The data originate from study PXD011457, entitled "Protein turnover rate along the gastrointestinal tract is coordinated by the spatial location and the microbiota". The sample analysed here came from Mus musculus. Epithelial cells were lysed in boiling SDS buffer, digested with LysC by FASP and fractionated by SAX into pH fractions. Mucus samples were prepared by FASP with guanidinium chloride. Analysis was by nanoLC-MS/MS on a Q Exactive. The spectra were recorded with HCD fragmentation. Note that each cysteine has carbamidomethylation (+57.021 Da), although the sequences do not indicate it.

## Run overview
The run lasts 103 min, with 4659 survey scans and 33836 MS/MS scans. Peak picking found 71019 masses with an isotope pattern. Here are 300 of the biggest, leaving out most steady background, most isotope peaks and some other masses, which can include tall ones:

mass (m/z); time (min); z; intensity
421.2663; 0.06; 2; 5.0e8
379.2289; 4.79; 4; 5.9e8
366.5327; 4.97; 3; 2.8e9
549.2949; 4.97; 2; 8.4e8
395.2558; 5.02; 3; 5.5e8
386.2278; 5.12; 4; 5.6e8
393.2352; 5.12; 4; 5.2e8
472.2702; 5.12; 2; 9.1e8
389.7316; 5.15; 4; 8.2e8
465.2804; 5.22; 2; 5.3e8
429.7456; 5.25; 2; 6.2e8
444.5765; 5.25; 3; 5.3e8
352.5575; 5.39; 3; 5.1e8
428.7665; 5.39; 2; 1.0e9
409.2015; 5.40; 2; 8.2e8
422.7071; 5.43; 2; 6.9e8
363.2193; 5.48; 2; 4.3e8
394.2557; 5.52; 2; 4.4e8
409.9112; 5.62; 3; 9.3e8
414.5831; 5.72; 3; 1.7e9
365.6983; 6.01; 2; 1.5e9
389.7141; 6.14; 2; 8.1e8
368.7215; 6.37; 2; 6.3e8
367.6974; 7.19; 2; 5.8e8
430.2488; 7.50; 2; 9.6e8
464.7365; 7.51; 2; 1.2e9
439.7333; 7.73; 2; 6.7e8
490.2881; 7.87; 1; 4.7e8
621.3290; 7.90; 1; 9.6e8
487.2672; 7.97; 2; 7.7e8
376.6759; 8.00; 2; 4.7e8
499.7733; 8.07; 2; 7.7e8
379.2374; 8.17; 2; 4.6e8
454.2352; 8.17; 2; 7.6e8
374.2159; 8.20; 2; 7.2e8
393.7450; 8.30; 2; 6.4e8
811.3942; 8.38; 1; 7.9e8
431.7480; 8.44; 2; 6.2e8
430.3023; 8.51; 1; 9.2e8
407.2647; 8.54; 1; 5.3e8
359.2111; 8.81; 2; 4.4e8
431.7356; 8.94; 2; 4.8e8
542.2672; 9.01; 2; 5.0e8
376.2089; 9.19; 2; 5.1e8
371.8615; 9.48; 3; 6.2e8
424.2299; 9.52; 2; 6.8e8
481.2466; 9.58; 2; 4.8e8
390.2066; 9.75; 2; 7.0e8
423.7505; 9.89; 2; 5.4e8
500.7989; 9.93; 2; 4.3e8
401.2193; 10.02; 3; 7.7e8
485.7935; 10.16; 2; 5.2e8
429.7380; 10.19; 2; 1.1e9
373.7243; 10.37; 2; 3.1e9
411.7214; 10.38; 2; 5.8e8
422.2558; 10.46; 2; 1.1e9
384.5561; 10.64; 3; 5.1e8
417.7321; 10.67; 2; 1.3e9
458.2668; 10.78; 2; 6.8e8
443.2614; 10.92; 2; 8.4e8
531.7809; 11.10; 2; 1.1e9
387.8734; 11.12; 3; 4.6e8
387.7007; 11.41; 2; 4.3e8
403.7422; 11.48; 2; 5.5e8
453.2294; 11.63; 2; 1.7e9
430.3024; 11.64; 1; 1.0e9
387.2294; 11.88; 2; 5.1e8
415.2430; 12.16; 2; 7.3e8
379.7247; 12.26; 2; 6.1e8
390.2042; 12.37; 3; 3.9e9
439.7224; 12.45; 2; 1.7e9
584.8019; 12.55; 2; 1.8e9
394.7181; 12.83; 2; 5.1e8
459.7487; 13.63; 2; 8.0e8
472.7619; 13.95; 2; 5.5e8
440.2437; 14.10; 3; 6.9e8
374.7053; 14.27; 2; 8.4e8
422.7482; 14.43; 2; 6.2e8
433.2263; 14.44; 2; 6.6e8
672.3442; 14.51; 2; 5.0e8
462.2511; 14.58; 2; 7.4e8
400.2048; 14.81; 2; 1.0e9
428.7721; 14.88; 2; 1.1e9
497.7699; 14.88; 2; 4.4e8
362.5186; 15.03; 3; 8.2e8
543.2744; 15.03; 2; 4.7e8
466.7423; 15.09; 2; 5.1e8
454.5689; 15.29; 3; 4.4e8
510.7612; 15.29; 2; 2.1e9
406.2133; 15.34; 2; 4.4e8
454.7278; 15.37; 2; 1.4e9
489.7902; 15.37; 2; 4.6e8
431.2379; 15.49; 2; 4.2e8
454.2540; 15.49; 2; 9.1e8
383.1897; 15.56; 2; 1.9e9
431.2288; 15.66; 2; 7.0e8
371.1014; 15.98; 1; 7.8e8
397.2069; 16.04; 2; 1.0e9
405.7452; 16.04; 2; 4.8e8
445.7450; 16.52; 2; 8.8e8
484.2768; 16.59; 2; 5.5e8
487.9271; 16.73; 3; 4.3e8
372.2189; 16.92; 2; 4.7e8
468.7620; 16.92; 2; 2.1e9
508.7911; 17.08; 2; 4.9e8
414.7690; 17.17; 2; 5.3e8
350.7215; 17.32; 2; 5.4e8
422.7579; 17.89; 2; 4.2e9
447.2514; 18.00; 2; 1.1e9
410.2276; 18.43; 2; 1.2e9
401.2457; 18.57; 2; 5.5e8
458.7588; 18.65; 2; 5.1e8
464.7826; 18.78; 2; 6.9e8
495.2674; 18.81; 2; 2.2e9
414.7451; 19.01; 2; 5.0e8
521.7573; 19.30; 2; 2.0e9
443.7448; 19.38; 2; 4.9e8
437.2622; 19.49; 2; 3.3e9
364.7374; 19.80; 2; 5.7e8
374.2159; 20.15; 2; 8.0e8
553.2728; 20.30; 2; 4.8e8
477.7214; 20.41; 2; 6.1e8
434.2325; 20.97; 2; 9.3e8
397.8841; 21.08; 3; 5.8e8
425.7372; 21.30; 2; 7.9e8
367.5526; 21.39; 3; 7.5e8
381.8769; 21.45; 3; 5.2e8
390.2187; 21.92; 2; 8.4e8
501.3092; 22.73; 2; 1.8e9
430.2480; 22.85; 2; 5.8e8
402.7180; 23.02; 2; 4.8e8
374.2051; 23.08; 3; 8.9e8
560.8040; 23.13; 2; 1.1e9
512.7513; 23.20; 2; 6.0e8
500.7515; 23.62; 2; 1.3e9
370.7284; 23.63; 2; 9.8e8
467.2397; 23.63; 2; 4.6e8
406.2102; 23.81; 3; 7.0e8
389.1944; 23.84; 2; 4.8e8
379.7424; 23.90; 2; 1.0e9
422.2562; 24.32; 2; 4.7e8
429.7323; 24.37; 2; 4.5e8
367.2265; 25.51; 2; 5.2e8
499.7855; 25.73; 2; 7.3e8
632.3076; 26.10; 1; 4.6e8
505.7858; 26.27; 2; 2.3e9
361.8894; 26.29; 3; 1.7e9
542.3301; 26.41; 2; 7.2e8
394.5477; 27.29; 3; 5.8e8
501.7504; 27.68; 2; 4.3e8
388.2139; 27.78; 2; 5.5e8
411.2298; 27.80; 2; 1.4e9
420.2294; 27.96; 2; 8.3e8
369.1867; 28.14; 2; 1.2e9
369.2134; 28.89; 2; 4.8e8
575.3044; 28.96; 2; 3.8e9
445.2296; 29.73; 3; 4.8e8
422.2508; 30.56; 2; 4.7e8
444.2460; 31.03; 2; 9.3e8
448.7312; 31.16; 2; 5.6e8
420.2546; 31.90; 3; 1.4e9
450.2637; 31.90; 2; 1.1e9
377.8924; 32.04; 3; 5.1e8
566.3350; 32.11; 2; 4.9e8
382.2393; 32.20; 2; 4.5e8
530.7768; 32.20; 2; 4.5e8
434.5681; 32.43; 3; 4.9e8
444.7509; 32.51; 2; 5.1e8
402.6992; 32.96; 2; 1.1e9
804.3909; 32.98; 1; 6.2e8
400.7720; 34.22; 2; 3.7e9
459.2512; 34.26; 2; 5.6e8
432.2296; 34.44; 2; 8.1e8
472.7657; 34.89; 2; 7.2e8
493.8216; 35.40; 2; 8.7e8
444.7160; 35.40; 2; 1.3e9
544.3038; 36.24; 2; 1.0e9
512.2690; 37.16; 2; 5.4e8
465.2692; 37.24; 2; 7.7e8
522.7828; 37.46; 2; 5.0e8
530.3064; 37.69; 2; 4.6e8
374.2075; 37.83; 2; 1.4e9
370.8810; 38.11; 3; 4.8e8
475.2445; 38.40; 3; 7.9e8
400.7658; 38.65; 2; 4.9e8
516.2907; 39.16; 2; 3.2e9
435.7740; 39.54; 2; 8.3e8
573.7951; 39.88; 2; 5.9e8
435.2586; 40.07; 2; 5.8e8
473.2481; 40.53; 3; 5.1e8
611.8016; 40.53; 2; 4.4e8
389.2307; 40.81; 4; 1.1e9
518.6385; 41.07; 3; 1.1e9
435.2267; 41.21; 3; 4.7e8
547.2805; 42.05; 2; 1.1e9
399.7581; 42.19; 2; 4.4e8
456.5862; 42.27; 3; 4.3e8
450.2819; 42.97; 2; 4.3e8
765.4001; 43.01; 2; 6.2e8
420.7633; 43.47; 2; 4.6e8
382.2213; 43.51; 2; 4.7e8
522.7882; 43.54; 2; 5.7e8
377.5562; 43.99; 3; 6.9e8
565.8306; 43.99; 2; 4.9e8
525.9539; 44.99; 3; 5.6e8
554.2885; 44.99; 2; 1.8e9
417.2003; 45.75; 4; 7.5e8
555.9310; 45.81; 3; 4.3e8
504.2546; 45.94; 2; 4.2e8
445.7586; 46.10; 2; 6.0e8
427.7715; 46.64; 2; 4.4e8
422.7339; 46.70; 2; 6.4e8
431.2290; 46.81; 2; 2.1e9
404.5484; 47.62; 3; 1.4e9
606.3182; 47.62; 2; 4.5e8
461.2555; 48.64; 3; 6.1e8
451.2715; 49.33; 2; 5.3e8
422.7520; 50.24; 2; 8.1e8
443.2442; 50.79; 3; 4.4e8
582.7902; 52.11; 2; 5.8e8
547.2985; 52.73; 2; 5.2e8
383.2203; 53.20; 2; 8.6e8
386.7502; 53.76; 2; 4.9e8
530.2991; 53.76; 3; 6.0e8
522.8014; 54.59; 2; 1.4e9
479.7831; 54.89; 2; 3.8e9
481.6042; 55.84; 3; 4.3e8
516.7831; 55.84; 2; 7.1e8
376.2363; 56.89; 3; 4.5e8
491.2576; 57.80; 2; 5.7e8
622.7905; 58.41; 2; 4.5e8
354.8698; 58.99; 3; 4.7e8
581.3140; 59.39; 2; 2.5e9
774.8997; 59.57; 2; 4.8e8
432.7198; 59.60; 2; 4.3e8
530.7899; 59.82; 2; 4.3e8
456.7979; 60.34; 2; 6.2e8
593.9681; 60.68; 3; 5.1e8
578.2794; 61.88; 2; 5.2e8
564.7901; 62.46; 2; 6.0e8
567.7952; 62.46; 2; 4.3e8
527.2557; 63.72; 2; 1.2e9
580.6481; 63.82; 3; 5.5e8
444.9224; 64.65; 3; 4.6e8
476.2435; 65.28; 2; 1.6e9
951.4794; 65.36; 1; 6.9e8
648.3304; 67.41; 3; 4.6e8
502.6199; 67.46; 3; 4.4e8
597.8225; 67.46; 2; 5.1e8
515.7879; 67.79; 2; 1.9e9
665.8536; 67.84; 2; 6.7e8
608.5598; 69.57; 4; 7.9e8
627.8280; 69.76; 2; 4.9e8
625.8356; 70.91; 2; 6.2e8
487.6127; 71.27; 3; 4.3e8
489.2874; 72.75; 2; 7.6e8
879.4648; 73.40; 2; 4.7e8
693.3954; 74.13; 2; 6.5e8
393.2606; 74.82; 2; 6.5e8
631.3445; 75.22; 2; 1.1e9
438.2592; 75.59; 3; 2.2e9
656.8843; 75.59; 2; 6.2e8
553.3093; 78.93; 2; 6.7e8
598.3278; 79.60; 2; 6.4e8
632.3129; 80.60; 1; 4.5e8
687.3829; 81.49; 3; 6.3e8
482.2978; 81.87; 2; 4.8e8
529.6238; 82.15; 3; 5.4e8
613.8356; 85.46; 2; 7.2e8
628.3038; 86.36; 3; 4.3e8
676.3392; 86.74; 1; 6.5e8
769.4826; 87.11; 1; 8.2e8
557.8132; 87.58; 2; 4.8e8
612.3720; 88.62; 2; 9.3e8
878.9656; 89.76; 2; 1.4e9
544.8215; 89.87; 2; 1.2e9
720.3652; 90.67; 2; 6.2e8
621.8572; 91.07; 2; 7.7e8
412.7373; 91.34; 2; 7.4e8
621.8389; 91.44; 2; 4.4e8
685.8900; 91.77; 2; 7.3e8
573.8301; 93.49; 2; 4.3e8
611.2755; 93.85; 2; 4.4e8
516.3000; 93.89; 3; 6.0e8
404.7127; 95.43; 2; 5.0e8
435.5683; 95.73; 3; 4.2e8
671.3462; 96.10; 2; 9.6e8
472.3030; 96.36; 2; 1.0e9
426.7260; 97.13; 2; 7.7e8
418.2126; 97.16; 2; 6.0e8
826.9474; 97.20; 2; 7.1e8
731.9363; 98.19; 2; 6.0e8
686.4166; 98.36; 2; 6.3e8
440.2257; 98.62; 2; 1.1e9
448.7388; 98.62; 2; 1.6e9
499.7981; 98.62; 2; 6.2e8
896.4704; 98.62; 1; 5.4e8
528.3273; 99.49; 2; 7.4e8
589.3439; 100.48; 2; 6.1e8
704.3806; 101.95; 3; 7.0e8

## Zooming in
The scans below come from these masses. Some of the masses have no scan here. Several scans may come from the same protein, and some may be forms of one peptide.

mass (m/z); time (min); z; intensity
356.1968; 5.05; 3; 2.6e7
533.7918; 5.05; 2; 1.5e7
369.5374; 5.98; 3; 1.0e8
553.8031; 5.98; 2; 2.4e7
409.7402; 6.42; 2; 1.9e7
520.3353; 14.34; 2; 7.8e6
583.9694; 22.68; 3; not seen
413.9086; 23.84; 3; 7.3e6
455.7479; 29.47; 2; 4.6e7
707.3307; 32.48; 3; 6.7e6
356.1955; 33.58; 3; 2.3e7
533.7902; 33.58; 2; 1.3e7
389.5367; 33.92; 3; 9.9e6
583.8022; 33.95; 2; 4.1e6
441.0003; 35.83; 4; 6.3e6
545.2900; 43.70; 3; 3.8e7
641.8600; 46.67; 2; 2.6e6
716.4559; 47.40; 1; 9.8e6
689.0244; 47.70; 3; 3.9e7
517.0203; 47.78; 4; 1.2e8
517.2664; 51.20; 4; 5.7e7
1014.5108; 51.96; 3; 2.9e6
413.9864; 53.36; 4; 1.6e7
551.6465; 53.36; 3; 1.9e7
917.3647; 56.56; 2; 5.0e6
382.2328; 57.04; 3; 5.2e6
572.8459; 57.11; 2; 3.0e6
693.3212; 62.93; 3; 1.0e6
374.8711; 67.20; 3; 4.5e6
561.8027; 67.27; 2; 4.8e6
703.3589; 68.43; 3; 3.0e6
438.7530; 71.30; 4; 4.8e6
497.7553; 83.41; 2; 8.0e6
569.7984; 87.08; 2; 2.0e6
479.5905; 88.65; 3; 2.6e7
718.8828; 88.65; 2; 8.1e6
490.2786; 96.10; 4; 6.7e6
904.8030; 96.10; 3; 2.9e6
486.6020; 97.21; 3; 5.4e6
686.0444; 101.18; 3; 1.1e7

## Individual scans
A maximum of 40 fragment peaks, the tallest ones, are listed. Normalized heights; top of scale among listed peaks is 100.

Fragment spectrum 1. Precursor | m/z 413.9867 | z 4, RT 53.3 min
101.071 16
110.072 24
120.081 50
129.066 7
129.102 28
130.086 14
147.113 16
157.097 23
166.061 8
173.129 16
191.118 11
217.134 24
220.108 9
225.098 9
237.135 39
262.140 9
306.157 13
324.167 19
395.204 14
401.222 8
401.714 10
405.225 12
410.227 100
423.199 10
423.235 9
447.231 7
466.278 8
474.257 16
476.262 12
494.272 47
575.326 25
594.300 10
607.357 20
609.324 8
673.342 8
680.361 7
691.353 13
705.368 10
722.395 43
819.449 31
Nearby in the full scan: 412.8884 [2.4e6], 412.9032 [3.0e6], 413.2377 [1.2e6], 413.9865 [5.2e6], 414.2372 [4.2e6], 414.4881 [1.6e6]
Peptide matches:
1) VHSVAIVGAPFSRGQK: high
Source protein: Arginase-2, mitochondrial (Arg2, O08691)
Marked peaks:
immonium Q 101.071
immonium H 110.072
immonium F 120.081
internal-GA 129.066
y1-H2O 129.102
y1-NH3 130.086
y1 147.113
internal-VG 157.097
internal-HS 225.098
b2 237.135
b3-H2O 306.157
b3 324.167
internal-HSVA 395.204
y7-H2O(2+) 401.222
y7-NH3(2+) 401.714
b4-H2O 405.225
y7(2+) 410.227
b4 423.235
a5 466.278
y9(2+) 474.257
b5-H2O 476.262
b5 494.272
y5 575.326
b6 607.357
internal-PFSRGQ 673.342
y6-NH3 705.368
y6 722.395
y7 819.449

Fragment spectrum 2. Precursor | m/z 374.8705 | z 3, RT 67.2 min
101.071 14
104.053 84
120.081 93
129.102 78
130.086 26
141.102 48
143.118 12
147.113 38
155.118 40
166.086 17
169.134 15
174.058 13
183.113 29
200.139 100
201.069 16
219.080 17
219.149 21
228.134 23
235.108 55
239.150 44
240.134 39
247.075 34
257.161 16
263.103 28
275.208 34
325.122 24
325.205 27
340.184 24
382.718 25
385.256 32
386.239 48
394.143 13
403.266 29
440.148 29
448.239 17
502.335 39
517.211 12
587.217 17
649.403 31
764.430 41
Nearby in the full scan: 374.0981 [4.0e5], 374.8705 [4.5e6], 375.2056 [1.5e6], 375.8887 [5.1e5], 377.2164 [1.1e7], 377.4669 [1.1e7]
Peptide matches:
1) NIMDFVQKK: high
Source protein: Tetraspanin-15 (Tspan15, F7BWT7)
Marked peaks:
immonium Q 101.071
immonium M 104.053
immonium F 120.081
y1-H2O 129.102
y1-NH3 130.086
y1 147.113
a2 200.139
internal-MD-CO 219.080
b2 228.134
internal-DF-CO 235.108
internal-MD 247.075
internal-QK 257.161
internal-DF 263.103
y2 275.208
y5(2+) 325.205
y6(2+) 382.718
y3-H2O 385.256
y3-NH3 386.239
internal-MDF 394.143
y3 403.266
y7(2+) 448.239
y4 502.335
y5 649.403
y6 764.430

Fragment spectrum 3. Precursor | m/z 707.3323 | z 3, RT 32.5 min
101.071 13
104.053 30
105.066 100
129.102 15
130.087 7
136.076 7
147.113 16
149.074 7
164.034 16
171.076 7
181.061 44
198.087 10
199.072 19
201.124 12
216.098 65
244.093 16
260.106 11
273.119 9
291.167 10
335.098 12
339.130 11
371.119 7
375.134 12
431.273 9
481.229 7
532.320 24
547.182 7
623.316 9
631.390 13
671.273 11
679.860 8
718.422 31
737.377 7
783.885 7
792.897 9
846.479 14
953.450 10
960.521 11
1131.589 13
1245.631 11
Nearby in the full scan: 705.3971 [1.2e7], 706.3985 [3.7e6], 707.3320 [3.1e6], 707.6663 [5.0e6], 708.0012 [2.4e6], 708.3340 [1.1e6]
Peptide matches:
1) SQGDMQDLNGNNQSVTRQK: high
Source protein: Signal transducer and activator of transcription 3 (Stat3, P42227)
Marked peaks:
immonium Q 101.071
immonium M 104.053
y1-H2O 129.102
y1-NH3 130.087
y1 147.113
b2-H2O 198.087
b2-NH3 199.072
internal-VT 201.124
b2 216.098
internal-QD 244.093
internal-MQ 260.106
b3 273.119
b4-NH3 371.119
internal-DMQ 375.134
y3 431.273
y4 532.320
y11(2+) 623.316
y5 631.390
y12(2+) 679.860
y6 718.422
y13(2+) 737.377
y14-NH3(2+) 792.897
y7 846.479
y8 960.521
y10 1131.589
y11 1245.631

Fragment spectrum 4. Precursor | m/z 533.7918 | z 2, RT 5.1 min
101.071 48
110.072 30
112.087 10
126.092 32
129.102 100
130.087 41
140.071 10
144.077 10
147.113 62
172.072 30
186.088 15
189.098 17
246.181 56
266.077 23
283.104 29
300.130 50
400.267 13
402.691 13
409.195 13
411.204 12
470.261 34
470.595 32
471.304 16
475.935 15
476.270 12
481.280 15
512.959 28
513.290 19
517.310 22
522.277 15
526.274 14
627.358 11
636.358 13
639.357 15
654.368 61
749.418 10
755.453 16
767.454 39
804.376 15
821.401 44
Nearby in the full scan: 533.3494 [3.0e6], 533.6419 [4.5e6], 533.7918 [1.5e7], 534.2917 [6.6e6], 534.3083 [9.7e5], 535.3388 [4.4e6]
Peptide matches:
1) NGQIHRDVK: high
Source protein: Serine/threonine-protein kinase OSR1 (Oxsr1, Q6P9R2)
Marked peaks:
immonium Q 101.071
immonium H 110.072
immonium R-NH3 112.087
y1-H2O 129.102
y1-NH3 130.087
a2 144.077
y1 147.113
b2 172.072
internal-GQ 186.088
y2 246.181
b3-NH3 283.104
b3 300.130
b7-NH3(2+) 402.691
internal-HRD 409.195
b7(2+) 411.204
y4 517.310
internal-IHRD 522.277
y5-H2O 636.358
y5 654.368
y6 767.454
b7-NH3 804.376
b7 821.401

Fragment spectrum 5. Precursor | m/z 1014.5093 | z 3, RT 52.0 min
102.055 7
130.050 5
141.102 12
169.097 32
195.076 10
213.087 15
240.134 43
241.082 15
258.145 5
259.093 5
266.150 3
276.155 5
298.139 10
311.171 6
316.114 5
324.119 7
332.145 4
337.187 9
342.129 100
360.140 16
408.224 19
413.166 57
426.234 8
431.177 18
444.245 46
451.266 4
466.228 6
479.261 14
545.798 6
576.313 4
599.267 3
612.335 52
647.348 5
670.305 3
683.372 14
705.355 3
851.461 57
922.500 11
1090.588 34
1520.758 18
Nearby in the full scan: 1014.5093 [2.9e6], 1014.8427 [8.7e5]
Peptide matches: none found

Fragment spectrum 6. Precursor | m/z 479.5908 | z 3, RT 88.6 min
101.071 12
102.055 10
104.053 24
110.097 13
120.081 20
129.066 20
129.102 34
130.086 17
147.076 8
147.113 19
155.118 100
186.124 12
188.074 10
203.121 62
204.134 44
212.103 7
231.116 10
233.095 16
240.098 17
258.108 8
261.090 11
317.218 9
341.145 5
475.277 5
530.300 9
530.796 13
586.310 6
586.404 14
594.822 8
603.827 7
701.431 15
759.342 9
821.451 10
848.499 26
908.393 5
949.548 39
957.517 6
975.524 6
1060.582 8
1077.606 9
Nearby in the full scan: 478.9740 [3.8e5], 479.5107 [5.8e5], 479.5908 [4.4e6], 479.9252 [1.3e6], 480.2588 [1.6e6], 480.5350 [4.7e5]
Peptide matches:
1) VMEQTFDRLIGK: high
Source protein: Arginase-2, mitochondrial (Arg2, O08691)
Marked peaks:
immonium Q 101.071
immonium E 102.055
immonium M 104.053
immonium F 120.081
y1-H2O 129.102
y1-NH3 130.086
y1 147.113
y2-H2O 186.124
a2 203.121
y2 204.134
b2 231.116
internal-ME-CO 233.095
internal-EQ-H2O 240.098
internal-EQ 258.108
internal-ME 261.090
y3 317.218
y8(2+) 475.277
y9-H2O(2+) 530.300
y9-NH3(2+) 530.796
y5 586.404
y10-H2O(2+) 594.822
y10(2+) 603.827
y6 701.431
y7 848.499
y8 949.548
y9-NH3 1060.582
y9 1077.606

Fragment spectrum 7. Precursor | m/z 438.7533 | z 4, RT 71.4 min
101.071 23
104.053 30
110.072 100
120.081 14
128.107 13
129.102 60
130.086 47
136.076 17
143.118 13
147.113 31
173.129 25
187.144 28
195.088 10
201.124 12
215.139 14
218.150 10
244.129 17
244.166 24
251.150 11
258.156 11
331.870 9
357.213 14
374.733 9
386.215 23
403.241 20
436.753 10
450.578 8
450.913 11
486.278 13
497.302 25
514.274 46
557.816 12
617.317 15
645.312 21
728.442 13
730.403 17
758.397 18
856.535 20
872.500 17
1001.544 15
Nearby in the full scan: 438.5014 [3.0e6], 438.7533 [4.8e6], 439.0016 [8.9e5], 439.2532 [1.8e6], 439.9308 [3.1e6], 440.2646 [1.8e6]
Peptide matches:
1) RTQQMLHGLQRALAK at M+1: high
Source protein: Double-strand-break repair protein rad21 homolog (Rad21, Q61550)
Marked peaks:
immonium Q 101.071
immonium M 104.053
immonium H 110.072
y1-H2O 129.102
y1-NH3 130.086
y1 147.113
internal-HG 195.088
y2-NH3 201.124
y2 218.150
internal-LH 251.150
b2 258.156
y9(3+) 331.870
b3 386.215
b11(3+) 450.578
b11(3+) M+1 450.913
a4 486.278
y9(2+) 497.302
b4 514.274
a5 617.317
b5 645.312
a6 730.403
b6 758.397
y8 856.535

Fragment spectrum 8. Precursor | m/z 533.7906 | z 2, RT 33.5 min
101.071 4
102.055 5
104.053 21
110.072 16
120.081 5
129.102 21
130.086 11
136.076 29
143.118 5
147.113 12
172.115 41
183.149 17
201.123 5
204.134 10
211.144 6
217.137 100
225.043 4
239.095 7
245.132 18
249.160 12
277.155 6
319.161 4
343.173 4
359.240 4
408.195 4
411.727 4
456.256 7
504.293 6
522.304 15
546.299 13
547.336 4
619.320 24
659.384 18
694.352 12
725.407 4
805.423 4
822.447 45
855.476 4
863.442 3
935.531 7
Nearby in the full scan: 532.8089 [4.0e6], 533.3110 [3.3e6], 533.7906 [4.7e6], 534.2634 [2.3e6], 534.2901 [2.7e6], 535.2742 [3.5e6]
Peptide matches:
1) MIYLARN(+0.98)GK: high
Source protein: Sulfotransferase 1B1 (Sult1b1, Q9QWG7)
Marked peaks:
immonium M 104.053
y1-H2O 129.102
y1-NH3 130.086
immonium Y 136.076
y1 147.113
y2 204.134
a2 217.137
b2 245.132
internal-IY-CO 249.160
internal-IY 277.155
y3 319.161
internal-ARN(+0.98) 343.173
b3 408.195
y7(2+) 411.727
internal-LARN(+0.98) 456.256
internal-YLAR 504.293
y5 546.299
y6 659.384
y7-NH3 805.423
y7 822.447
b7 863.442
y8 935.531

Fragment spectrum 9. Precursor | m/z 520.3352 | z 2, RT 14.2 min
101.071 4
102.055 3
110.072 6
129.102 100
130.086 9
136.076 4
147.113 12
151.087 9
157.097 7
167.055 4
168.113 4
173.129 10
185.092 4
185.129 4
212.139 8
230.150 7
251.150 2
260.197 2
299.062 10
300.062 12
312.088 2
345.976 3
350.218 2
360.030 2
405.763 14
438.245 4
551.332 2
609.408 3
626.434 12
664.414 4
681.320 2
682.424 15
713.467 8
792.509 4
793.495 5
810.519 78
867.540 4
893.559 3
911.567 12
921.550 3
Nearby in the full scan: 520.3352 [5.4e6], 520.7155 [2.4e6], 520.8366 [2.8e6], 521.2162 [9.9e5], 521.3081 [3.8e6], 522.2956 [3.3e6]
Peptide matches:
1) KTPSPRIIK: high
Source protein: Sulfotransferase 1B1 (Sult1b1, Q9QWG7)
Marked peaks:
y1-H2O 129.102
y1-NH3 130.086
y1 147.113
internal-PS-CO 157.097
internal-PS 185.092
b2-H2O 212.139
b2 230.150
y2 260.197
y7(2+) 405.763
internal-PSPR 438.245
internal-PSPRI 551.332
y5-NH3 609.408
y5 626.434
internal-PSPRII 664.414
y6 713.467
y7-H2O 792.509
y7-NH3 793.495
y7 810.519
b8 893.559
y8 911.567

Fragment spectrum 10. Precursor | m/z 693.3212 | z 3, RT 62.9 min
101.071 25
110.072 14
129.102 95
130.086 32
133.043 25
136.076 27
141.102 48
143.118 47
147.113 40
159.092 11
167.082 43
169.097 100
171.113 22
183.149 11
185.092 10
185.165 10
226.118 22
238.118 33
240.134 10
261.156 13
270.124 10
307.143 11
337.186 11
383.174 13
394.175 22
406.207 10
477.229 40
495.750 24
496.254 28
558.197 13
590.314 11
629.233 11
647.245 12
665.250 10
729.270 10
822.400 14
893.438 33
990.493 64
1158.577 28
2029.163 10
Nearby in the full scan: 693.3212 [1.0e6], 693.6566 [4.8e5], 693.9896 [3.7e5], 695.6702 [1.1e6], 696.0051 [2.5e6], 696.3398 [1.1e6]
Peptide matches:
1) STCSSAAPSAPAPAMTISENK: fairly high
Source protein: Cytospin-A (Specc1l, Q2KN98)
Marked peaks:
y1-H2O 129.102
y1-NH3 130.086
immonium C(cam) 133.043
y1 147.113
internal-AAP 240.134
y2 261.156
internal-APAP 337.186
y4 477.229
y9(2+) 495.750
y9(2+) M+1 496.254
y5 590.314
b7-H2O 647.245
b7 665.250
y7 822.400
y8 893.438
y9 990.493
y11 1158.577

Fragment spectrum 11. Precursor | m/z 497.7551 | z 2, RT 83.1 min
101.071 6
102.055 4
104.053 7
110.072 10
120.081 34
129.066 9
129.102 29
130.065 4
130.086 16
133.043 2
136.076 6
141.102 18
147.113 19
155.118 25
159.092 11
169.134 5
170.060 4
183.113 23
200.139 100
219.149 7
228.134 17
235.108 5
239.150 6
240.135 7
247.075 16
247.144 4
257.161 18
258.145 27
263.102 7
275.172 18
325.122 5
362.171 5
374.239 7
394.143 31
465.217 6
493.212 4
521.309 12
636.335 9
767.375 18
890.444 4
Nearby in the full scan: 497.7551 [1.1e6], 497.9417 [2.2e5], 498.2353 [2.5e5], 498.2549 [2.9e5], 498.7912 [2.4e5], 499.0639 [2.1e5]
Compared with scan 2, the neutral mass is about 128.09 Da lighter. Recurring here: scan 2's b2 and y1. Moved by the same mass: that scan's y3 to 275.172 (y2 here), y4 to 374.239 (y3 here), y5 to 521.309 (y4 here), y6 to 636.335 (y5 here).
Peptide matches:
1) NIMDFVQK: high
Source protein: Tetraspanin-15 (Tspan15, F7BWT7)
Marked peaks:
immonium Q 101.071
immonium M 104.053
immonium F 120.081
y1-H2O 129.102
y1-NH3 130.086
y1 147.113
a2 200.139
internal-FV-CO 219.149
b2 228.134
internal-DF-CO 235.108
internal-MD 247.075
internal-FV 247.144
y2-H2O 257.161
y2-NH3 258.145
internal-DF 263.102
y2 275.172
internal-DFV 362.171
y3 374.239
internal-MDF 394.143
internal-MDFV 493.212
y4 521.309
y5 636.335
y6 767.375

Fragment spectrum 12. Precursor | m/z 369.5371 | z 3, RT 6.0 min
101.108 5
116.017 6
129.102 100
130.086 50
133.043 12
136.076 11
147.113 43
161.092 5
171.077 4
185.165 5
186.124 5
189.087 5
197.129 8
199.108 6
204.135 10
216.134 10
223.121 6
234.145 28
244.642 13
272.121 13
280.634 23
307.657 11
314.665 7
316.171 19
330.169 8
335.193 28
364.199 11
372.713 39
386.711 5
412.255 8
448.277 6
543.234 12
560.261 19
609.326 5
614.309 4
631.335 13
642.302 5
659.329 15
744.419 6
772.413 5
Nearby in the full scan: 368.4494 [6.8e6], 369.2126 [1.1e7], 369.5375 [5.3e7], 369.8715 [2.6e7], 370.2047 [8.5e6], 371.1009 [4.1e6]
Peptide matches:
1) CKRDVITSK: high
Source protein: Sulfotransferase 1B1 (Sult1b1, Q9QWG7)
Marked peaks:
immonium K 101.108
y1-H2O 129.102
y1-NH3 130.086
a1 133.043
y1 147.113
internal-TS-CO 161.092
internal-TS-H2O 171.077
internal-TS 189.087
y2-H2O 216.134
b3(2+) 223.121
y2 234.145
b4-NH3(2+) 272.121
b4(2+) 280.634
b5(2+) 330.169
y3 335.193
b6(2+) 386.711
y4 448.277
b4-NH3 543.234
b4 560.261
a5 631.335
b5-NH3 642.302
b5 659.329
a6 744.419
b6 772.413

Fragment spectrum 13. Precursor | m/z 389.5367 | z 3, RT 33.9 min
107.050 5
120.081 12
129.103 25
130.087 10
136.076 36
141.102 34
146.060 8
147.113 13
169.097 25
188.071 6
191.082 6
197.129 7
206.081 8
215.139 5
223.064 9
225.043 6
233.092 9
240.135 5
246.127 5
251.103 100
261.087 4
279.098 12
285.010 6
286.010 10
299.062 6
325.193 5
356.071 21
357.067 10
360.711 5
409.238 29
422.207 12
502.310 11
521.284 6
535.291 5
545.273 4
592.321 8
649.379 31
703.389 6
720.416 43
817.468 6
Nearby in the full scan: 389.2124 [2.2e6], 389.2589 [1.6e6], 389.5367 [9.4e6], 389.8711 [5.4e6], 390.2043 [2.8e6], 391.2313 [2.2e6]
Peptide matches:
1) DYAPAFQRAK: high
Source protein: Galactose-3-O-sulfotransferase 2 (Gal3st2, Q6XQH0)
Marked peaks:
immonium F 120.081
y1-H2O 129.103
y1-NH3 130.087
immonium Y 136.076
internal-AP-CO 141.102
y1 147.113
internal-AP 169.097
internal-APA 240.135
a2 251.103
b2-H2O 261.087
b2 279.098
y5(2+) 325.193
y6(2+) 360.711
y7(2+) 409.238
y4 502.310
y5 649.379
y6-NH3 703.389
y6 720.416
y7 817.468

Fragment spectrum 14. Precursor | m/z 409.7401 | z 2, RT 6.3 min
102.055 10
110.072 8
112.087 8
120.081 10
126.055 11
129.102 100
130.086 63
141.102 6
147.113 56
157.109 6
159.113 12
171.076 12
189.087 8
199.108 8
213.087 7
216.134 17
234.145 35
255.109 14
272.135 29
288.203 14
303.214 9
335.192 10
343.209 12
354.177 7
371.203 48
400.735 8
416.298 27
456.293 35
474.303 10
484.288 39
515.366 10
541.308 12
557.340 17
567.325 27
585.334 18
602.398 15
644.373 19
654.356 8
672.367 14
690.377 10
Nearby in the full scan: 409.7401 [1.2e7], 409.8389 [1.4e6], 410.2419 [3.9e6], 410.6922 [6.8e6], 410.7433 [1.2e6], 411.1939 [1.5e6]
Compared with scan 12, the neutral mass is about 288.12 Da lighter. Shared peaks include scan 12's y1, y2 and y3. Moved by the same mass: scan 12's b4 to 272.135 (b2 here), b5 to 371.203 (b3 here), b6 to 484.288 (b4 here).
Peptide matches:
1) RDVITSK: high
Source protein: Sulfotransferase 1B1 (Sult1b1, Q9QWG7)
Marked peaks:
immonium R-NH3 112.087
y1-H2O 129.102
y1-NH3 130.086
y1 147.113
internal-TS-H2O 171.076
internal-TS 189.087
y2-H2O 216.134
y2 234.145
b2-NH3 255.109
b2 272.135
y3 335.192
a3 343.209
b3-NH3 354.177
b3 371.203
precursor-H2O(2+) 400.735
a4 456.293
b4 484.288
a5 557.340
b5-H2O 567.325
b5 585.334
a6 644.373
b6-H2O 654.356
b6 672.367

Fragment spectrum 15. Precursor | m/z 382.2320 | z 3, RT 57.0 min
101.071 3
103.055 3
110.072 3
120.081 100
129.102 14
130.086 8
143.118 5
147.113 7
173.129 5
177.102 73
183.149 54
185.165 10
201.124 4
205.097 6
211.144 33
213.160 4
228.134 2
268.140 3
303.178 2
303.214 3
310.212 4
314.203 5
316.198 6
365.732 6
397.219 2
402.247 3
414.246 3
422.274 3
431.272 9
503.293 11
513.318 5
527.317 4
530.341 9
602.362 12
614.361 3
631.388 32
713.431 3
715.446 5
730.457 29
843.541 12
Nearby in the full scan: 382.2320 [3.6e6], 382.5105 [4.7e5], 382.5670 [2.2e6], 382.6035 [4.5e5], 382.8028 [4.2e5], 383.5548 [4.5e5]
Peptide matches:
1) GFPLVTVQRK: high
Source protein: Leucyl-cystinyl aminopeptidase (Lnpep, Q8C129)
Marked peaks:
immonium Q 101.071
immonium F 120.081
y1-H2O 129.102
y1-NH3 130.086
y1 147.113
internal-VT-CO 173.129
a2 177.102
internal-PL-CO 183.149
internal-LV-CO 185.165
internal-VT 201.124
b2 205.097
internal-PL 211.144
internal-LV 213.160
internal-VQ 228.134
y2 303.214
internal-PLV 310.212
y8(3+) 314.203
y5(2+) 316.198
y6(2+) 365.732
y3-NH3 414.246
y7(2+) 422.274
y3 431.272
y4-NH3 513.318
y4 530.341
y5-NH3 614.361
y5 631.388
y6-NH3 713.431
y6 730.457
y7 843.541

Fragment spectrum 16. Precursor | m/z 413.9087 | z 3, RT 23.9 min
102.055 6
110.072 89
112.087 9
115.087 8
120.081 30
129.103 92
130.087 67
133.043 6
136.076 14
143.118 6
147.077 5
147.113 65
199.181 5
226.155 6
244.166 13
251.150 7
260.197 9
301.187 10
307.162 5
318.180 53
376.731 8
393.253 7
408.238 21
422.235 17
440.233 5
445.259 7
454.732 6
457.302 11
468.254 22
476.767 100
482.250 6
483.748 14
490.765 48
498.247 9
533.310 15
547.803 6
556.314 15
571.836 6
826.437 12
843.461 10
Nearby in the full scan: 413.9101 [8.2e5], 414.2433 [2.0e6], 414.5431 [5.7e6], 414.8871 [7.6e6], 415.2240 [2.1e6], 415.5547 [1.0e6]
Peptide matches:
1) RLSRLGCHLK: fairly high
Source protein: Arginase-2, mitochondrial (Arg2, O08691)
Marked peaks:
immonium H 110.072
immonium R-NH3 112.087
y1-H2O 129.103
y1-NH3 130.087
immonium C(cam) 133.043
y1 147.113
internal-HL 251.150
y2 260.197
precursor-NH3(3+) 408.238
b7(2+) 422.235
b8-NH3(2+) 482.250
b8(2+) 490.765
b7-NH3 826.437
b7 843.461

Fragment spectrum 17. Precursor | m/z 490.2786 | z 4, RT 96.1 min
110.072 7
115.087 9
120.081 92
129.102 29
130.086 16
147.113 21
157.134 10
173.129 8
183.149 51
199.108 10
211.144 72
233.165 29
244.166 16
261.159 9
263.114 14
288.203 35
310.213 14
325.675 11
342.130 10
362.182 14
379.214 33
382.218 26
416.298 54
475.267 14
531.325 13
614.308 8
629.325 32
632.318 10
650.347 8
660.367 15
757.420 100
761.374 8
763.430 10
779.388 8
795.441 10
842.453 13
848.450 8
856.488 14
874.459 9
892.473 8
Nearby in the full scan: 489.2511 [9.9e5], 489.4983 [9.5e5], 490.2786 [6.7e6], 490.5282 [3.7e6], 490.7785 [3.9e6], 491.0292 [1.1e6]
Peptide matches:
1) LFTRCLTPLVPEDLRK: high
Source protein: Double-strand-break repair protein rad21 homolog (Rad21, Q61550)
Marked peaks:
immonium F 120.081
y1-H2O 129.102
y1-NH3 130.086
y1 147.113
internal-PL-CO 183.149
internal-TP 199.108
internal-PL 211.144
a2 233.165
b2 261.159
internal-PLV 310.213
internal-PED 342.130
y6(2+) 379.214
y3 416.298
y4 531.325
y5 660.367
y6 757.420
y7 856.488
b7-H2O 874.459
b7 892.473

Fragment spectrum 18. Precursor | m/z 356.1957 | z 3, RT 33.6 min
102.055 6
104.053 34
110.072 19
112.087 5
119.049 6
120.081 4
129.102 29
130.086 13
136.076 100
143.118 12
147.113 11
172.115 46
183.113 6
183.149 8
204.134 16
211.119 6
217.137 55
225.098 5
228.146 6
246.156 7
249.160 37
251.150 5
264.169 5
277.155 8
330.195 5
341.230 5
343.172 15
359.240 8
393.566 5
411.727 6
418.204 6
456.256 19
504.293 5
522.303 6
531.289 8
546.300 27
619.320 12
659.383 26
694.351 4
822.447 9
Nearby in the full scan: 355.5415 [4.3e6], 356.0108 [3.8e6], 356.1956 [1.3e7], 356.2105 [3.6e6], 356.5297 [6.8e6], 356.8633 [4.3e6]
Same neutral mass as scan 8, at another charge and at about the same time. Shared peaks include scan 8's y1, y2, y5, y6, y7 and y7(2+).
Peptide matches:
1) MIYLARN(+0.98)GK: high
Source protein: Sulfotransferase 1B1 (Sult1b1, Q9QWG7)
Marked peaks:
immonium M 104.053
immonium R-NH3 112.087
y1-H2O 129.102
y1-NH3 130.086
immonium Y 136.076
y1 147.113
y2 204.134
a2 217.137
internal-AR 228.146
internal-IY-CO 249.160
internal-IY 277.155
y6(2+) 330.195
internal-LAR 341.230
internal-ARN(+0.98) 343.172
y7(2+) 411.727
internal-LARN(+0.98) 456.256
internal-YLAR 504.293
y5 546.300
y6 659.383
y7 822.447

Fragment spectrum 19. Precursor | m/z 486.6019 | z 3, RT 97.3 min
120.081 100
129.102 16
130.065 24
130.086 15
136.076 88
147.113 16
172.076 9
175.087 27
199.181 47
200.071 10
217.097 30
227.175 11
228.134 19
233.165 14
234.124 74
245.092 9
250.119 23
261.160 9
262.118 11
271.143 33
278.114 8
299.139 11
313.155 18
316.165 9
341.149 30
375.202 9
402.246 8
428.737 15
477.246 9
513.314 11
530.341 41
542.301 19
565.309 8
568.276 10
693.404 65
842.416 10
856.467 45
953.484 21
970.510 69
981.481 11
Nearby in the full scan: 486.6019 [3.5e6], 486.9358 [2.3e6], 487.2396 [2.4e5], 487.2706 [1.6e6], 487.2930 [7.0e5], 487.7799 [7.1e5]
Peptide matches:
1) NFLINYYNRIK: high
Source protein: Sorting nexin-5 (Snx5, Q9D8U8)
Marked peaks:
immonium F 120.081
y1-H2O 129.102
y1-NH3 130.086
immonium Y 136.076
y1 147.113
internal-LI-CO 199.181
internal-LI 227.175
internal-IN 228.134
internal-FL-CO 233.165
a2 234.124
b2-NH3 245.092
internal-NY-CO 250.119
internal-FL 261.160
b2 262.118
internal-NY 278.114
b3 375.202
y6(2+) 428.737
y7-NH3(2+) 477.246
y4-NH3 513.314
y4 530.341
y8(2+) 542.301
y5 693.404
y6 856.467
y7-NH3 953.484
y7 970.510

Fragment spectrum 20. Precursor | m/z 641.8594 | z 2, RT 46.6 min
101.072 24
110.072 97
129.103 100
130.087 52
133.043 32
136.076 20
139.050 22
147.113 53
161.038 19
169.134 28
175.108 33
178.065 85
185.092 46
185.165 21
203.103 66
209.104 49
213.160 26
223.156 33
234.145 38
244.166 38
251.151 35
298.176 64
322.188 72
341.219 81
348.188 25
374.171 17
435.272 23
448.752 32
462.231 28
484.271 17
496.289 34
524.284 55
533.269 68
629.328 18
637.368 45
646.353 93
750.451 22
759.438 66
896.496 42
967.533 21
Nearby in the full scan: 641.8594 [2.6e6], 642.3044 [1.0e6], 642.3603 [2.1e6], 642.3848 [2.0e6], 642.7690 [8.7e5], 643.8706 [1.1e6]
Peptide matches:
1) TTLAHIIANNSK: high
Source protein: ATPase WRNIP1 (Wrnip1, Q91XU0)
Marked peaks:
immonium H 110.072
y1-H2O 129.103
y1-NH3 130.087
y1 147.113
a2 175.108
b2-H2O 185.092
b2 203.103
internal-AH 209.104
internal-HI-CO 223.156
y2 234.145
internal-HI 251.151
b3-H2O 298.176
internal-LAH 322.188
y3 348.188
internal-LAHI 435.272
y8(2+) 448.752
y4 462.231
y9(2+) 484.271
a5 496.289
b5 524.284
y5 533.269
y6-NH3 629.328
b6 637.368
y6 646.353
b7 750.451
y7 759.438
y8 896.496
y9 967.533

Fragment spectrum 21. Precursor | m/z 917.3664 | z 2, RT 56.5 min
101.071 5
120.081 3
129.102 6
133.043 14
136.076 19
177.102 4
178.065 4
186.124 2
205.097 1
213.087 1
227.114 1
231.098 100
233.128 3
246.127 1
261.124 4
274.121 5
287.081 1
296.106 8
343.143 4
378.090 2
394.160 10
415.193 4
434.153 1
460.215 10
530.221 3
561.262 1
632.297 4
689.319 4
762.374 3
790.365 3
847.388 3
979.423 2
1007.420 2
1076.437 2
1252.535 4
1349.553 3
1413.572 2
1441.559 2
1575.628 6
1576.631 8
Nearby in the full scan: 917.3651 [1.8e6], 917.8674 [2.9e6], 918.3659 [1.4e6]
Peptide matches:
1) SRTDTAGTGCCLCYPD: high
Source protein: Tetraspanin-15 (Tspan15, F7BWT7)
Marked peaks:
immonium C(cam) 133.043
immonium Y 136.076
y2-H2O 213.087
b2-NH3 227.114
y2 231.098
internal-YP-CO 233.128
internal-CL-CO 246.127
internal-YP 261.124
internal-CL 274.121
internal-GCC 378.090
y3 394.160
b9-H2O(2+) 415.193
internal-CCL 434.153
b4 460.215
b5 561.262
b6 632.297
b7 689.319
a8 762.374
b8 790.365
b9 847.388
a10 979.423
b10 1007.420

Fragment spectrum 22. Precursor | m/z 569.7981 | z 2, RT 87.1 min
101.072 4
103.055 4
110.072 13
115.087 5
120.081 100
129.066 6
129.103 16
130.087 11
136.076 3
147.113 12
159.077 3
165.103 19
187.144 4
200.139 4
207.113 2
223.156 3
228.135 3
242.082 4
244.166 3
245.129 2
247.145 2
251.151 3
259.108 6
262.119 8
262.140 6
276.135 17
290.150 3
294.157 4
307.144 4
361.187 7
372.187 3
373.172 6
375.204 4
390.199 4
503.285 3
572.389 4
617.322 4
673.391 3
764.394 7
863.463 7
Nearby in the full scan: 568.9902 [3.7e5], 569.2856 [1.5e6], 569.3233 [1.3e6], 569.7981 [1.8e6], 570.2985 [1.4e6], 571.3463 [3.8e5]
Peptide matches:
1) FQVFNIQDK: high
Source protein: Protein mab-21-like 4 (Mab21l4, Q8CEZ4)
Marked peaks:
immonium Q 101.072
immonium F 120.081
y1-H2O 129.103
y1-NH3 130.087
y1 147.113
internal-QV-CO 200.139
internal-QV 228.135
internal-VF 247.145
b2-NH3 259.108
internal-FN 262.119
y2 262.140
b2 276.135
internal-VFN 361.187
y3-H2O 372.187
y3-NH3 373.172
b3 375.204
y3 390.199
y4 503.285
y5 617.322
y6 764.394
y7 863.463

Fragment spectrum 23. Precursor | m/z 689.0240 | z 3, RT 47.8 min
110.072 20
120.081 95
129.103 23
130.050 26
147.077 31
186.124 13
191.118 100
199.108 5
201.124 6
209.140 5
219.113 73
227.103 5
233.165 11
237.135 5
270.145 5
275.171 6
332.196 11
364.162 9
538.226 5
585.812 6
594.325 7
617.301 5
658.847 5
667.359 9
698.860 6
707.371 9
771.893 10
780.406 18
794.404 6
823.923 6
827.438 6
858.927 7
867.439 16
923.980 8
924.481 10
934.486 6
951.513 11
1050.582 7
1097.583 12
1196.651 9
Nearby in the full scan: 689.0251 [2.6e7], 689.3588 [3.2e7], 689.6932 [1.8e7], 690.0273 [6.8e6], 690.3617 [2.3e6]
Peptide matches:
1) AFLSSPEHVNRPINGNGKQ: high
Source protein: Glutathione S-transferase P 1 (Gstp1, P19157) (or a close relative)
Marked peaks:
immonium H 110.072
immonium F 120.081
y1-NH3 130.050
y1 147.077
internal-GK 186.124
a2 191.118
internal-PE-CO 199.108
internal-LS 201.124
internal-HV-CO 209.140
b2 219.113
internal-PE 227.103
internal-HV 237.135
y2 275.171
b3 332.196
internal-PEH 364.162
y6 617.301
y12-NH3(2+) 658.847
y12(2+) 667.359
y14-NH3(2+) 771.893
y14(2+) 780.406
y15(2+) 823.923
y8 827.438
b16-NH3(2+) 858.927
b16(2+) 867.439
y17(2+) 923.980
y17(2+) M+1 924.481
y10 1097.583
y11 1196.651

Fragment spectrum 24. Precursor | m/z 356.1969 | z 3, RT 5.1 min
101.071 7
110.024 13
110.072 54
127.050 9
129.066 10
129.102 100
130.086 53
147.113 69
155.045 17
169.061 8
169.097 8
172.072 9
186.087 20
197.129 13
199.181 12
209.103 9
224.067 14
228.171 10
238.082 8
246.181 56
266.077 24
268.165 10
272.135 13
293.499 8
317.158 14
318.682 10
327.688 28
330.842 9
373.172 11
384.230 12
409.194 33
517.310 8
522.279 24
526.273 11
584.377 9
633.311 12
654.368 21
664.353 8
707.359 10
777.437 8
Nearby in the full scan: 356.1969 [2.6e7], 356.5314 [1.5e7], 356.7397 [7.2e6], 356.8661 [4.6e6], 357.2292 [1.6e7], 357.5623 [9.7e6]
Same neutral mass as scan 4, in a different charge state and at about the same time. The peaks in common include that scan's b2, y1, y2, y4 and y5.
Peptide matches:
1) NGQIHRDVK: high
Source protein: Serine/threonine-protein kinase OSR1 (Oxsr1, Q6P9R2)
Marked peaks:
immonium Q 101.071
immonium H 110.072
y1-H2O 129.102
y1-NH3 130.086
y1 147.113
b2-NH3 155.045
b2 172.072
internal-GQ 186.087
y2-H2O 228.171
y2 246.181
a3 272.135
y5-H2O(2+) 318.682
y5(2+) 327.688
y6(2+) 384.230
internal-HRD 409.194
y4 517.310
internal-IHRD 522.279
y5 654.368

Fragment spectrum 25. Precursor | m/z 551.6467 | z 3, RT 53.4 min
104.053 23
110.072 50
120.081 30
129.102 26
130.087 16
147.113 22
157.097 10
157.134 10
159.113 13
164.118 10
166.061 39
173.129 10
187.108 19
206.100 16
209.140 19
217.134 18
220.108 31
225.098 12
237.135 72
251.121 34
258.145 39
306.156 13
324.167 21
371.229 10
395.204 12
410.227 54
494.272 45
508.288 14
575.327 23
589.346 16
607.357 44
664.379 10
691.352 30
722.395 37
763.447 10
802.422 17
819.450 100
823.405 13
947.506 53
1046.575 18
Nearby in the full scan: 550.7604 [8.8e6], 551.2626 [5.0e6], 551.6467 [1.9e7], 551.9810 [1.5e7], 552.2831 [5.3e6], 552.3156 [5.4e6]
Same neutral mass as scan 1, at another charge and at about the same time. Recurring here: that scan's b3, b5, b6, y1, y5, y6, y7 and y7(2+).
Peptide matches:
1) VHSVAIVGAPFSRGQK: high
Source protein: Arginase-2, mitochondrial (Arg2, O08691)
Marked peaks:
immonium H 110.072
immonium F 120.081
y1-H2O 129.102
y1-NH3 130.087
y1 147.113
internal-VG 157.097
internal-SV-CO 159.113
internal-SV 187.108
a2 209.140
internal-HS 225.098
b2 237.135
y2-NH3 258.145
b3-H2O 306.156
b3 324.167
internal-SVAI 371.229
internal-HSVA 395.204
y7(2+) 410.227
b5 494.272
y5 575.327
b6-H2O 589.346
b6 607.357
y6 722.395
b8 763.447
y7-NH3 802.422
y7 819.450
y9 947.506
y10 1046.575

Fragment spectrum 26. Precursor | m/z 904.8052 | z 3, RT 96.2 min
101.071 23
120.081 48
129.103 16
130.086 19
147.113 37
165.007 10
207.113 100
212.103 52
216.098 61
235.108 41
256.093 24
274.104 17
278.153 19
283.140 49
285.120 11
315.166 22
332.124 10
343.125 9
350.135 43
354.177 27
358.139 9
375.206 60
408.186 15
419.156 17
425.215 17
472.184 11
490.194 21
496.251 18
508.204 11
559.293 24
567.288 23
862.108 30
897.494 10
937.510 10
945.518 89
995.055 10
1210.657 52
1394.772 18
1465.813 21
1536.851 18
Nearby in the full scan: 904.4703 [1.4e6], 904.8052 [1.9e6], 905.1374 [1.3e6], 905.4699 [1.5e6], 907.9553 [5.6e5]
Peptide matches:
1) SFDSASQVPNAAAAAIPRTPLSPSPMK at M+1: fairly high
Source protein: Cytospin-A (Specc1l, Q2KN98)
Marked peaks:
immonium Q 101.071
immonium F 120.081
y1-H2O 129.103
y1-NH3 130.086
y1 147.113
a2 207.113
internal-PN 212.103
internal-SQ 216.098
b2 235.108
internal-DSA-H2O 256.093
internal-DSA 274.104
y2 278.153
internal-PNA 283.140
internal-SQV 315.166
b3-H2O 332.124
b3 350.135
internal-PNAA 354.177
y3 375.206
b4-H2O 419.156
internal-PNAAA 425.215
b5-H2O 490.194
internal-PNAAAA 496.251
b5 508.204
y5 559.293
y19(2+) 945.518
y20(2+) 995.055
y11 1210.657
y13 1394.772
y14 1465.813
y15 1536.851

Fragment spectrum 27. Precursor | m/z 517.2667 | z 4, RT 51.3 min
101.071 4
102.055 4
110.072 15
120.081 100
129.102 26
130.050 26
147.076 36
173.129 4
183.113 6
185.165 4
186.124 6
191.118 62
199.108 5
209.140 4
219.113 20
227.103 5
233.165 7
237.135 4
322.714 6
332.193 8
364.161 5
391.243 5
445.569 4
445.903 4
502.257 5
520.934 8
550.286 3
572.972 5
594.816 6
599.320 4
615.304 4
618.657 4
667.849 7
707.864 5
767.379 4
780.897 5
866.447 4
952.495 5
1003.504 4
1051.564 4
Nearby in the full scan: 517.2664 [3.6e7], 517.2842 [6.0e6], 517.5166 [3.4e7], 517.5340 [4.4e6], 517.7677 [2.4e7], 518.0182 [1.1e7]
Peptide matches:
1) AFLSSPEHVNRPINGN(+0.98)GKQ: low
2) AFLSSPEHVNRPIN(+0.98)GNGKQ: very low
3) AFLSSPEHVN(+0.98)RPINGNGKQ: very low
These differ only in where the modification sits.
Source protein: Glutathione S-transferase P 1 (Gstp1, P19157) (or a close relative), if the peptide is right
Marked peaks, assuming the first:
immonium Q 101.071
immonium E 102.055
immonium H 110.072
immonium F 120.081
y1-NH3 130.050
y1 147.076
internal-GK 186.124
a2 191.118
internal-PE-CO 199.108
internal-HV-CO 209.140
b2 219.113
internal-PE 227.103
internal-HV 237.135
b3 332.193
internal-PEH 364.161
y12(3+) 445.569
b12(3+) 445.903
y14(3+) 520.934
y11(2+) 599.320
y12(2+) 667.849
y14(2+) 780.897

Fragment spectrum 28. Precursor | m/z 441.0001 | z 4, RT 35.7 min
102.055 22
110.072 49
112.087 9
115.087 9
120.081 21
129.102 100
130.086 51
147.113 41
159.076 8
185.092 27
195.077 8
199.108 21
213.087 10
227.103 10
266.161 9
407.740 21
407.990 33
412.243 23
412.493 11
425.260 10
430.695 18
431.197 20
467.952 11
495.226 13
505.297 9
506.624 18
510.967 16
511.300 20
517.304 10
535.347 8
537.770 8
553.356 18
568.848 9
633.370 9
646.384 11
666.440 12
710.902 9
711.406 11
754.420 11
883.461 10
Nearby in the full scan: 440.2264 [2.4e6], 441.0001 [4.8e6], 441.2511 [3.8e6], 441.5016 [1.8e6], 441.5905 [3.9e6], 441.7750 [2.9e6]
Peptide matches:
1) DPEKRPTAAELLRHK: fairly high
Source protein: Serine/threonine-protein kinase OSR1 (Oxsr1, Q6P9R2)
Marked peaks:
immonium E 102.055
immonium H 110.072
immonium R-NH3 112.087
y1-H2O 129.102
y1-NH3 130.086
y1 147.113
a2 185.092
b2-H2O 195.077
b2 213.087
b4-NH3(2+) 227.103
y2-H2O 266.161
y14(4+) 412.243
y14(4+) M+1 412.493
internal-PEKR 511.300
y4-H2O 535.347
y4 553.356
y11(2+) 646.384
y5 666.440

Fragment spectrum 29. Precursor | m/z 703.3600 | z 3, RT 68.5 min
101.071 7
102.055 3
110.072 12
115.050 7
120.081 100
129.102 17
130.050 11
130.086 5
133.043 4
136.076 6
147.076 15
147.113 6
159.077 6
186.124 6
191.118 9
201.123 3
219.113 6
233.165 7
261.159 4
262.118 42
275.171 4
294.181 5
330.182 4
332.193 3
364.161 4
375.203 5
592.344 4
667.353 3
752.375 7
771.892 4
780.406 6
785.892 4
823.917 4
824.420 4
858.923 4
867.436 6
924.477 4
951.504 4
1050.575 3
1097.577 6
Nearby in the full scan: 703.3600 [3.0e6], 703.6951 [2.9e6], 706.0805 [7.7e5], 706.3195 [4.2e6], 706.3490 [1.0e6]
Relative to scan 23, the neutral mass is about 43.01 Da heavier. Shared peaks include that scan's y1, y2, y10, y12(2+), y14(2+) and y15(2+). Shifted by that mass: that scan's b2 to 262.118, b3 to 375.203.
Peptide matches:
1) (+43.01)-AFLSSPEHVNRPINGNGKQ: fairly high
Source protein: Glutathione S-transferase P 1 (Gstp1, P19157) (or a close relative)
Marked peaks:
immonium Q 101.071
immonium E 102.055
immonium H 110.072
b1 115.050
immonium F 120.081
y1-NH3 130.050
y1 147.076
internal-GK 186.124
internal-LS 201.123
internal-FL-CO 233.165
internal-FL 261.159
b2 262.118
y2 275.171
y3 332.193
internal-PEH 364.161
b3 375.203
y12(2+) 667.353
y14-NH3(2+) 771.892
y14(2+) 780.406
y15(2+) 823.917
y15(2+) M+1 824.420
y16-NH3(2+) 858.923
y16(2+) 867.436
y10 1097.577

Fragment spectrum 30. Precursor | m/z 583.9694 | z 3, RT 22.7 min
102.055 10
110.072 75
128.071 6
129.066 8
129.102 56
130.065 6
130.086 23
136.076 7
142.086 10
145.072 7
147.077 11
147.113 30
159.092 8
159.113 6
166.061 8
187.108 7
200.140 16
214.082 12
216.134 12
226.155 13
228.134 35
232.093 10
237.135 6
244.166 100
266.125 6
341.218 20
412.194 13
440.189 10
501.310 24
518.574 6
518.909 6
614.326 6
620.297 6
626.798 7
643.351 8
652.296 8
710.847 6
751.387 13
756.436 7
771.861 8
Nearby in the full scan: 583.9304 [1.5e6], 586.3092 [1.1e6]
Peptide matches:
1) ITRNEHHTALSNMPK at M+1: fairly high
Source protein: Leucyl-cystinyl aminopeptidase (Lnpep, Q8C129)
Marked peaks:
immonium E 102.055
immonium H 110.072
y1-H2O 129.102
y1-NH3 130.086
y1 147.113
y2-H2O 226.155
y2 244.166
b5 614.326
b6 751.387

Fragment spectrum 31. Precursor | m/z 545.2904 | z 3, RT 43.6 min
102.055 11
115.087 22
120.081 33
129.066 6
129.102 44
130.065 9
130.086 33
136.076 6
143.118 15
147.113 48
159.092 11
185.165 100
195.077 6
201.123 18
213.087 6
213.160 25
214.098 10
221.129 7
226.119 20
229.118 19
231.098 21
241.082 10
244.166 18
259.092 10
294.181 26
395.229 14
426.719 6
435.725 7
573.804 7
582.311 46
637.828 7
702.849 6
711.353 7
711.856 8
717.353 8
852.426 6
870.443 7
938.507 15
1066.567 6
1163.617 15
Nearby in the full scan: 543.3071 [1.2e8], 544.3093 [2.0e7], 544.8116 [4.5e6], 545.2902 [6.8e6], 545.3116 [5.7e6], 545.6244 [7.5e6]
Peptide matches:
1) IVEEPQSNRSVTFK: high
Source protein: Serine/threonine-protein kinase OSR1 (Oxsr1, Q6P9R2)
Marked peaks:
immonium E 102.055
immonium F 120.081
y1-H2O 129.102
y1-NH3 130.086
y1 147.113
a2 185.165
internal-VT 201.123
b2 213.160
internal-PQ 226.119
internal-VE 229.118
internal-EE-CO 231.098
internal-EE-H2O 241.082
internal-EE 259.092
y2 294.181
y3 395.229
y10-NH3(2+) 573.804
y10(2+) 582.311
y11-H2O(2+) 637.828
y12(2+) 711.353
y12(2+) M+1 711.856
y8 938.507
y9 1066.567
y10 1163.617

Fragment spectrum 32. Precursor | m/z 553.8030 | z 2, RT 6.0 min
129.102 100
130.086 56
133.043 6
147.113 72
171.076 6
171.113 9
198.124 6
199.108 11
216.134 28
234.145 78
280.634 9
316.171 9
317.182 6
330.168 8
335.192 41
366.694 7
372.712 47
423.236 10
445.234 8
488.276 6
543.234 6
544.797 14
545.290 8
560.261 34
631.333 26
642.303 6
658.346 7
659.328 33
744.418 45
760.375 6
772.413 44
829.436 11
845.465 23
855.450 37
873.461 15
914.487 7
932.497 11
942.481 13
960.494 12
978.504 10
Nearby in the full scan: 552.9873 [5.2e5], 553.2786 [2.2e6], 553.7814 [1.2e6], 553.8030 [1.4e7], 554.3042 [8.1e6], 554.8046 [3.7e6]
Same neutral mass as scan 12, in a different charge state and at about the same time. The peaks in common include that scan's b4, b4(2+), b5, b5(2+), b6, y1, y2 and y3.
Peptide matches:
1) CKRDVITSK: high
Source protein: Sulfotransferase 1B1 (Sult1b1, Q9QWG7)
Marked peaks:
y1-H2O 129.102
y1-NH3 130.086
a1 133.043
y1 147.113
y2-H2O 216.134
y2 234.145
b4(2+) 280.634
y3-H2O 317.182
b5(2+) 330.168
y3 335.192
b3 445.234
b4-NH3 543.234
precursor-H2O(2+) 544.797
precursor-NH3(2+) 545.290
b4 560.261
a5 631.333
b5-NH3 642.303
b5 659.328
a6 744.418
b6 772.413
a7 845.465
b7-H2O 855.450
b7 873.461
a8 932.497
b8-H2O 942.481
b8 960.494

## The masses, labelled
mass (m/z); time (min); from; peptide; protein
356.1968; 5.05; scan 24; NGQIHRDVK; Oxsr1
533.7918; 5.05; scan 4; NGQIHRDVK; Oxsr1
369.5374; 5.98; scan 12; CKRDVITSK; Sult1b1
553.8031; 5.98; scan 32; CKRDVITSK; Sult1b1
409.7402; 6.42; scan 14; RDVITSK; Sult1b1
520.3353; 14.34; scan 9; KTPSPRIIK; Sult1b1
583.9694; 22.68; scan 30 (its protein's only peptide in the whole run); ITRNEHHTALSNMPK at M+1; Lnpep (rests on one peptide)
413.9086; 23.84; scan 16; RLSRLGCHLK; Arg2
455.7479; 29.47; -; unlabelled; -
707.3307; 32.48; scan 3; SQGDMQDLNGNNQSVTRQK; Stat3
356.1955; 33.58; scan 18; MIYLARN(+0.98)GK; Sult1b1
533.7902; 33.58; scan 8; MIYLARN(+0.98)GK; Sult1b1
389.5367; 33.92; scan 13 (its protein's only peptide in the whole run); DYAPAFQRAK; Gal3st2 (rests on one peptide)
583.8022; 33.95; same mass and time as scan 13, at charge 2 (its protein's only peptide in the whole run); DYAPAFQRAK; Gal3st2 (rests on one peptide)
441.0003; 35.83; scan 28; DPEKRPTAAELLRHK; Oxsr1
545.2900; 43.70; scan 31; IVEEPQSNRSVTFK; Oxsr1
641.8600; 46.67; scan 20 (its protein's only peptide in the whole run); TTLAHIIANNSK; Wrnip1 (rests on one peptide)
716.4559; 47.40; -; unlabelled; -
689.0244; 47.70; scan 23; AFLSSPEHVNRPINGNGKQ; Gstp1 (or a close relative)
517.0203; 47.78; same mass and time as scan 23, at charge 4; AFLSSPEHVNRPINGNGKQ; Gstp1 (or a close relative)
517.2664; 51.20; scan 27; AFLSSPEHVNRPINGN(+0.98)GKQ (only a guess); Gstp1 (or a close relative), if the peptide is right
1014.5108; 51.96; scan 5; unlabelled; -
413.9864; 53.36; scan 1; VHSVAIVGAPFSRGQK; Arg2
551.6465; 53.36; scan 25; VHSVAIVGAPFSRGQK; Arg2
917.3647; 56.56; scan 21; SRTDTAGTGCCLCYPD; Tspan15
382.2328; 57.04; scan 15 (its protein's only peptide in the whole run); GFPLVTVQRK; Lnpep (rests on one peptide)
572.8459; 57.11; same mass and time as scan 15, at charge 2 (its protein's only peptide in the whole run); GFPLVTVQRK; Lnpep (rests on one peptide)
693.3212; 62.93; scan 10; STCSSAAPSAPAPAMTISENK; Specc1l
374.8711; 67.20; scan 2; NIMDFVQKK; Tspan15
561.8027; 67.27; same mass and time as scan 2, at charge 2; NIMDFVQKK; Tspan15
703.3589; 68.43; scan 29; (+43.01)-AFLSSPEHVNRPINGNGKQ; Gstp1 (or a close relative)
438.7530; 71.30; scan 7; RTQQMLHGLQRALAK at M+1; Rad21
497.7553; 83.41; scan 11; NIMDFVQK; Tspan15
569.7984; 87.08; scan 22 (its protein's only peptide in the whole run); FQVFNIQDK; Mab21l4 (rests on one peptide)
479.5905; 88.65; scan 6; VMEQTFDRLIGK; Arg2
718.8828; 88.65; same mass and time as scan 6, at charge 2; VMEQTFDRLIGK; Arg2
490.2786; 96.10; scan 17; LFTRCLTPLVPEDLRK; Rad21
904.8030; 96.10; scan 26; SFDSASQVPNAAAAAIPRTPLSPSPMK at M+1; Specc1l
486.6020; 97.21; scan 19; NFLINYYNRIK; Snx5
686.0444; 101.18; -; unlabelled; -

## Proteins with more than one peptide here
- Scans 1, 6, 16 and 25: 3 peptides of Arginase-2, mitochondrial (Arg2, O08691). These scans cover residues 23-38, 57-66 and 230-241 of its 354 residues.
- Scans 2, 11 and 21: 3 peptides of Tetraspanin-15 (Tspan15, F7BWT7). These scans cover residues 143-151 and 279-294 of its 294 residues.
- Scans 4, 24, 28 and 31: 3 peptides of Serine/threonine-protein kinase OSR1 (Oxsr1, Q6P9R2). These scans cover residues 140-148, 275-289 and 489-502 of its 527 residues.
- Scans 7 and 17: 2 peptides of Double-strand-break repair protein rad21 homolog (Rad21, Q61550). These scans cover residues 388-403 and 563-577 of its 635 residues.
- Scans 8, 9, 12, 14, 18 and 32: 4 peptides of Sulfotransferase 1B1 (Sult1b1, Q9QWG7). These scans cover residues 70-78, 99-107 and 126-134 of its 299 residues.
- Scans 10 and 26: 2 peptides of Cytospin-A (Specc1l, Q2KN98). These scans cover residues 77-97 and 848-874 of its 1118 residues.
- Scans 15 and 30: 2 peptides of Leucyl-cystinyl aminopeptidase (Lnpep, Q8C129). These scans cover residues 319-333 and 615-624 of its 1025 residues.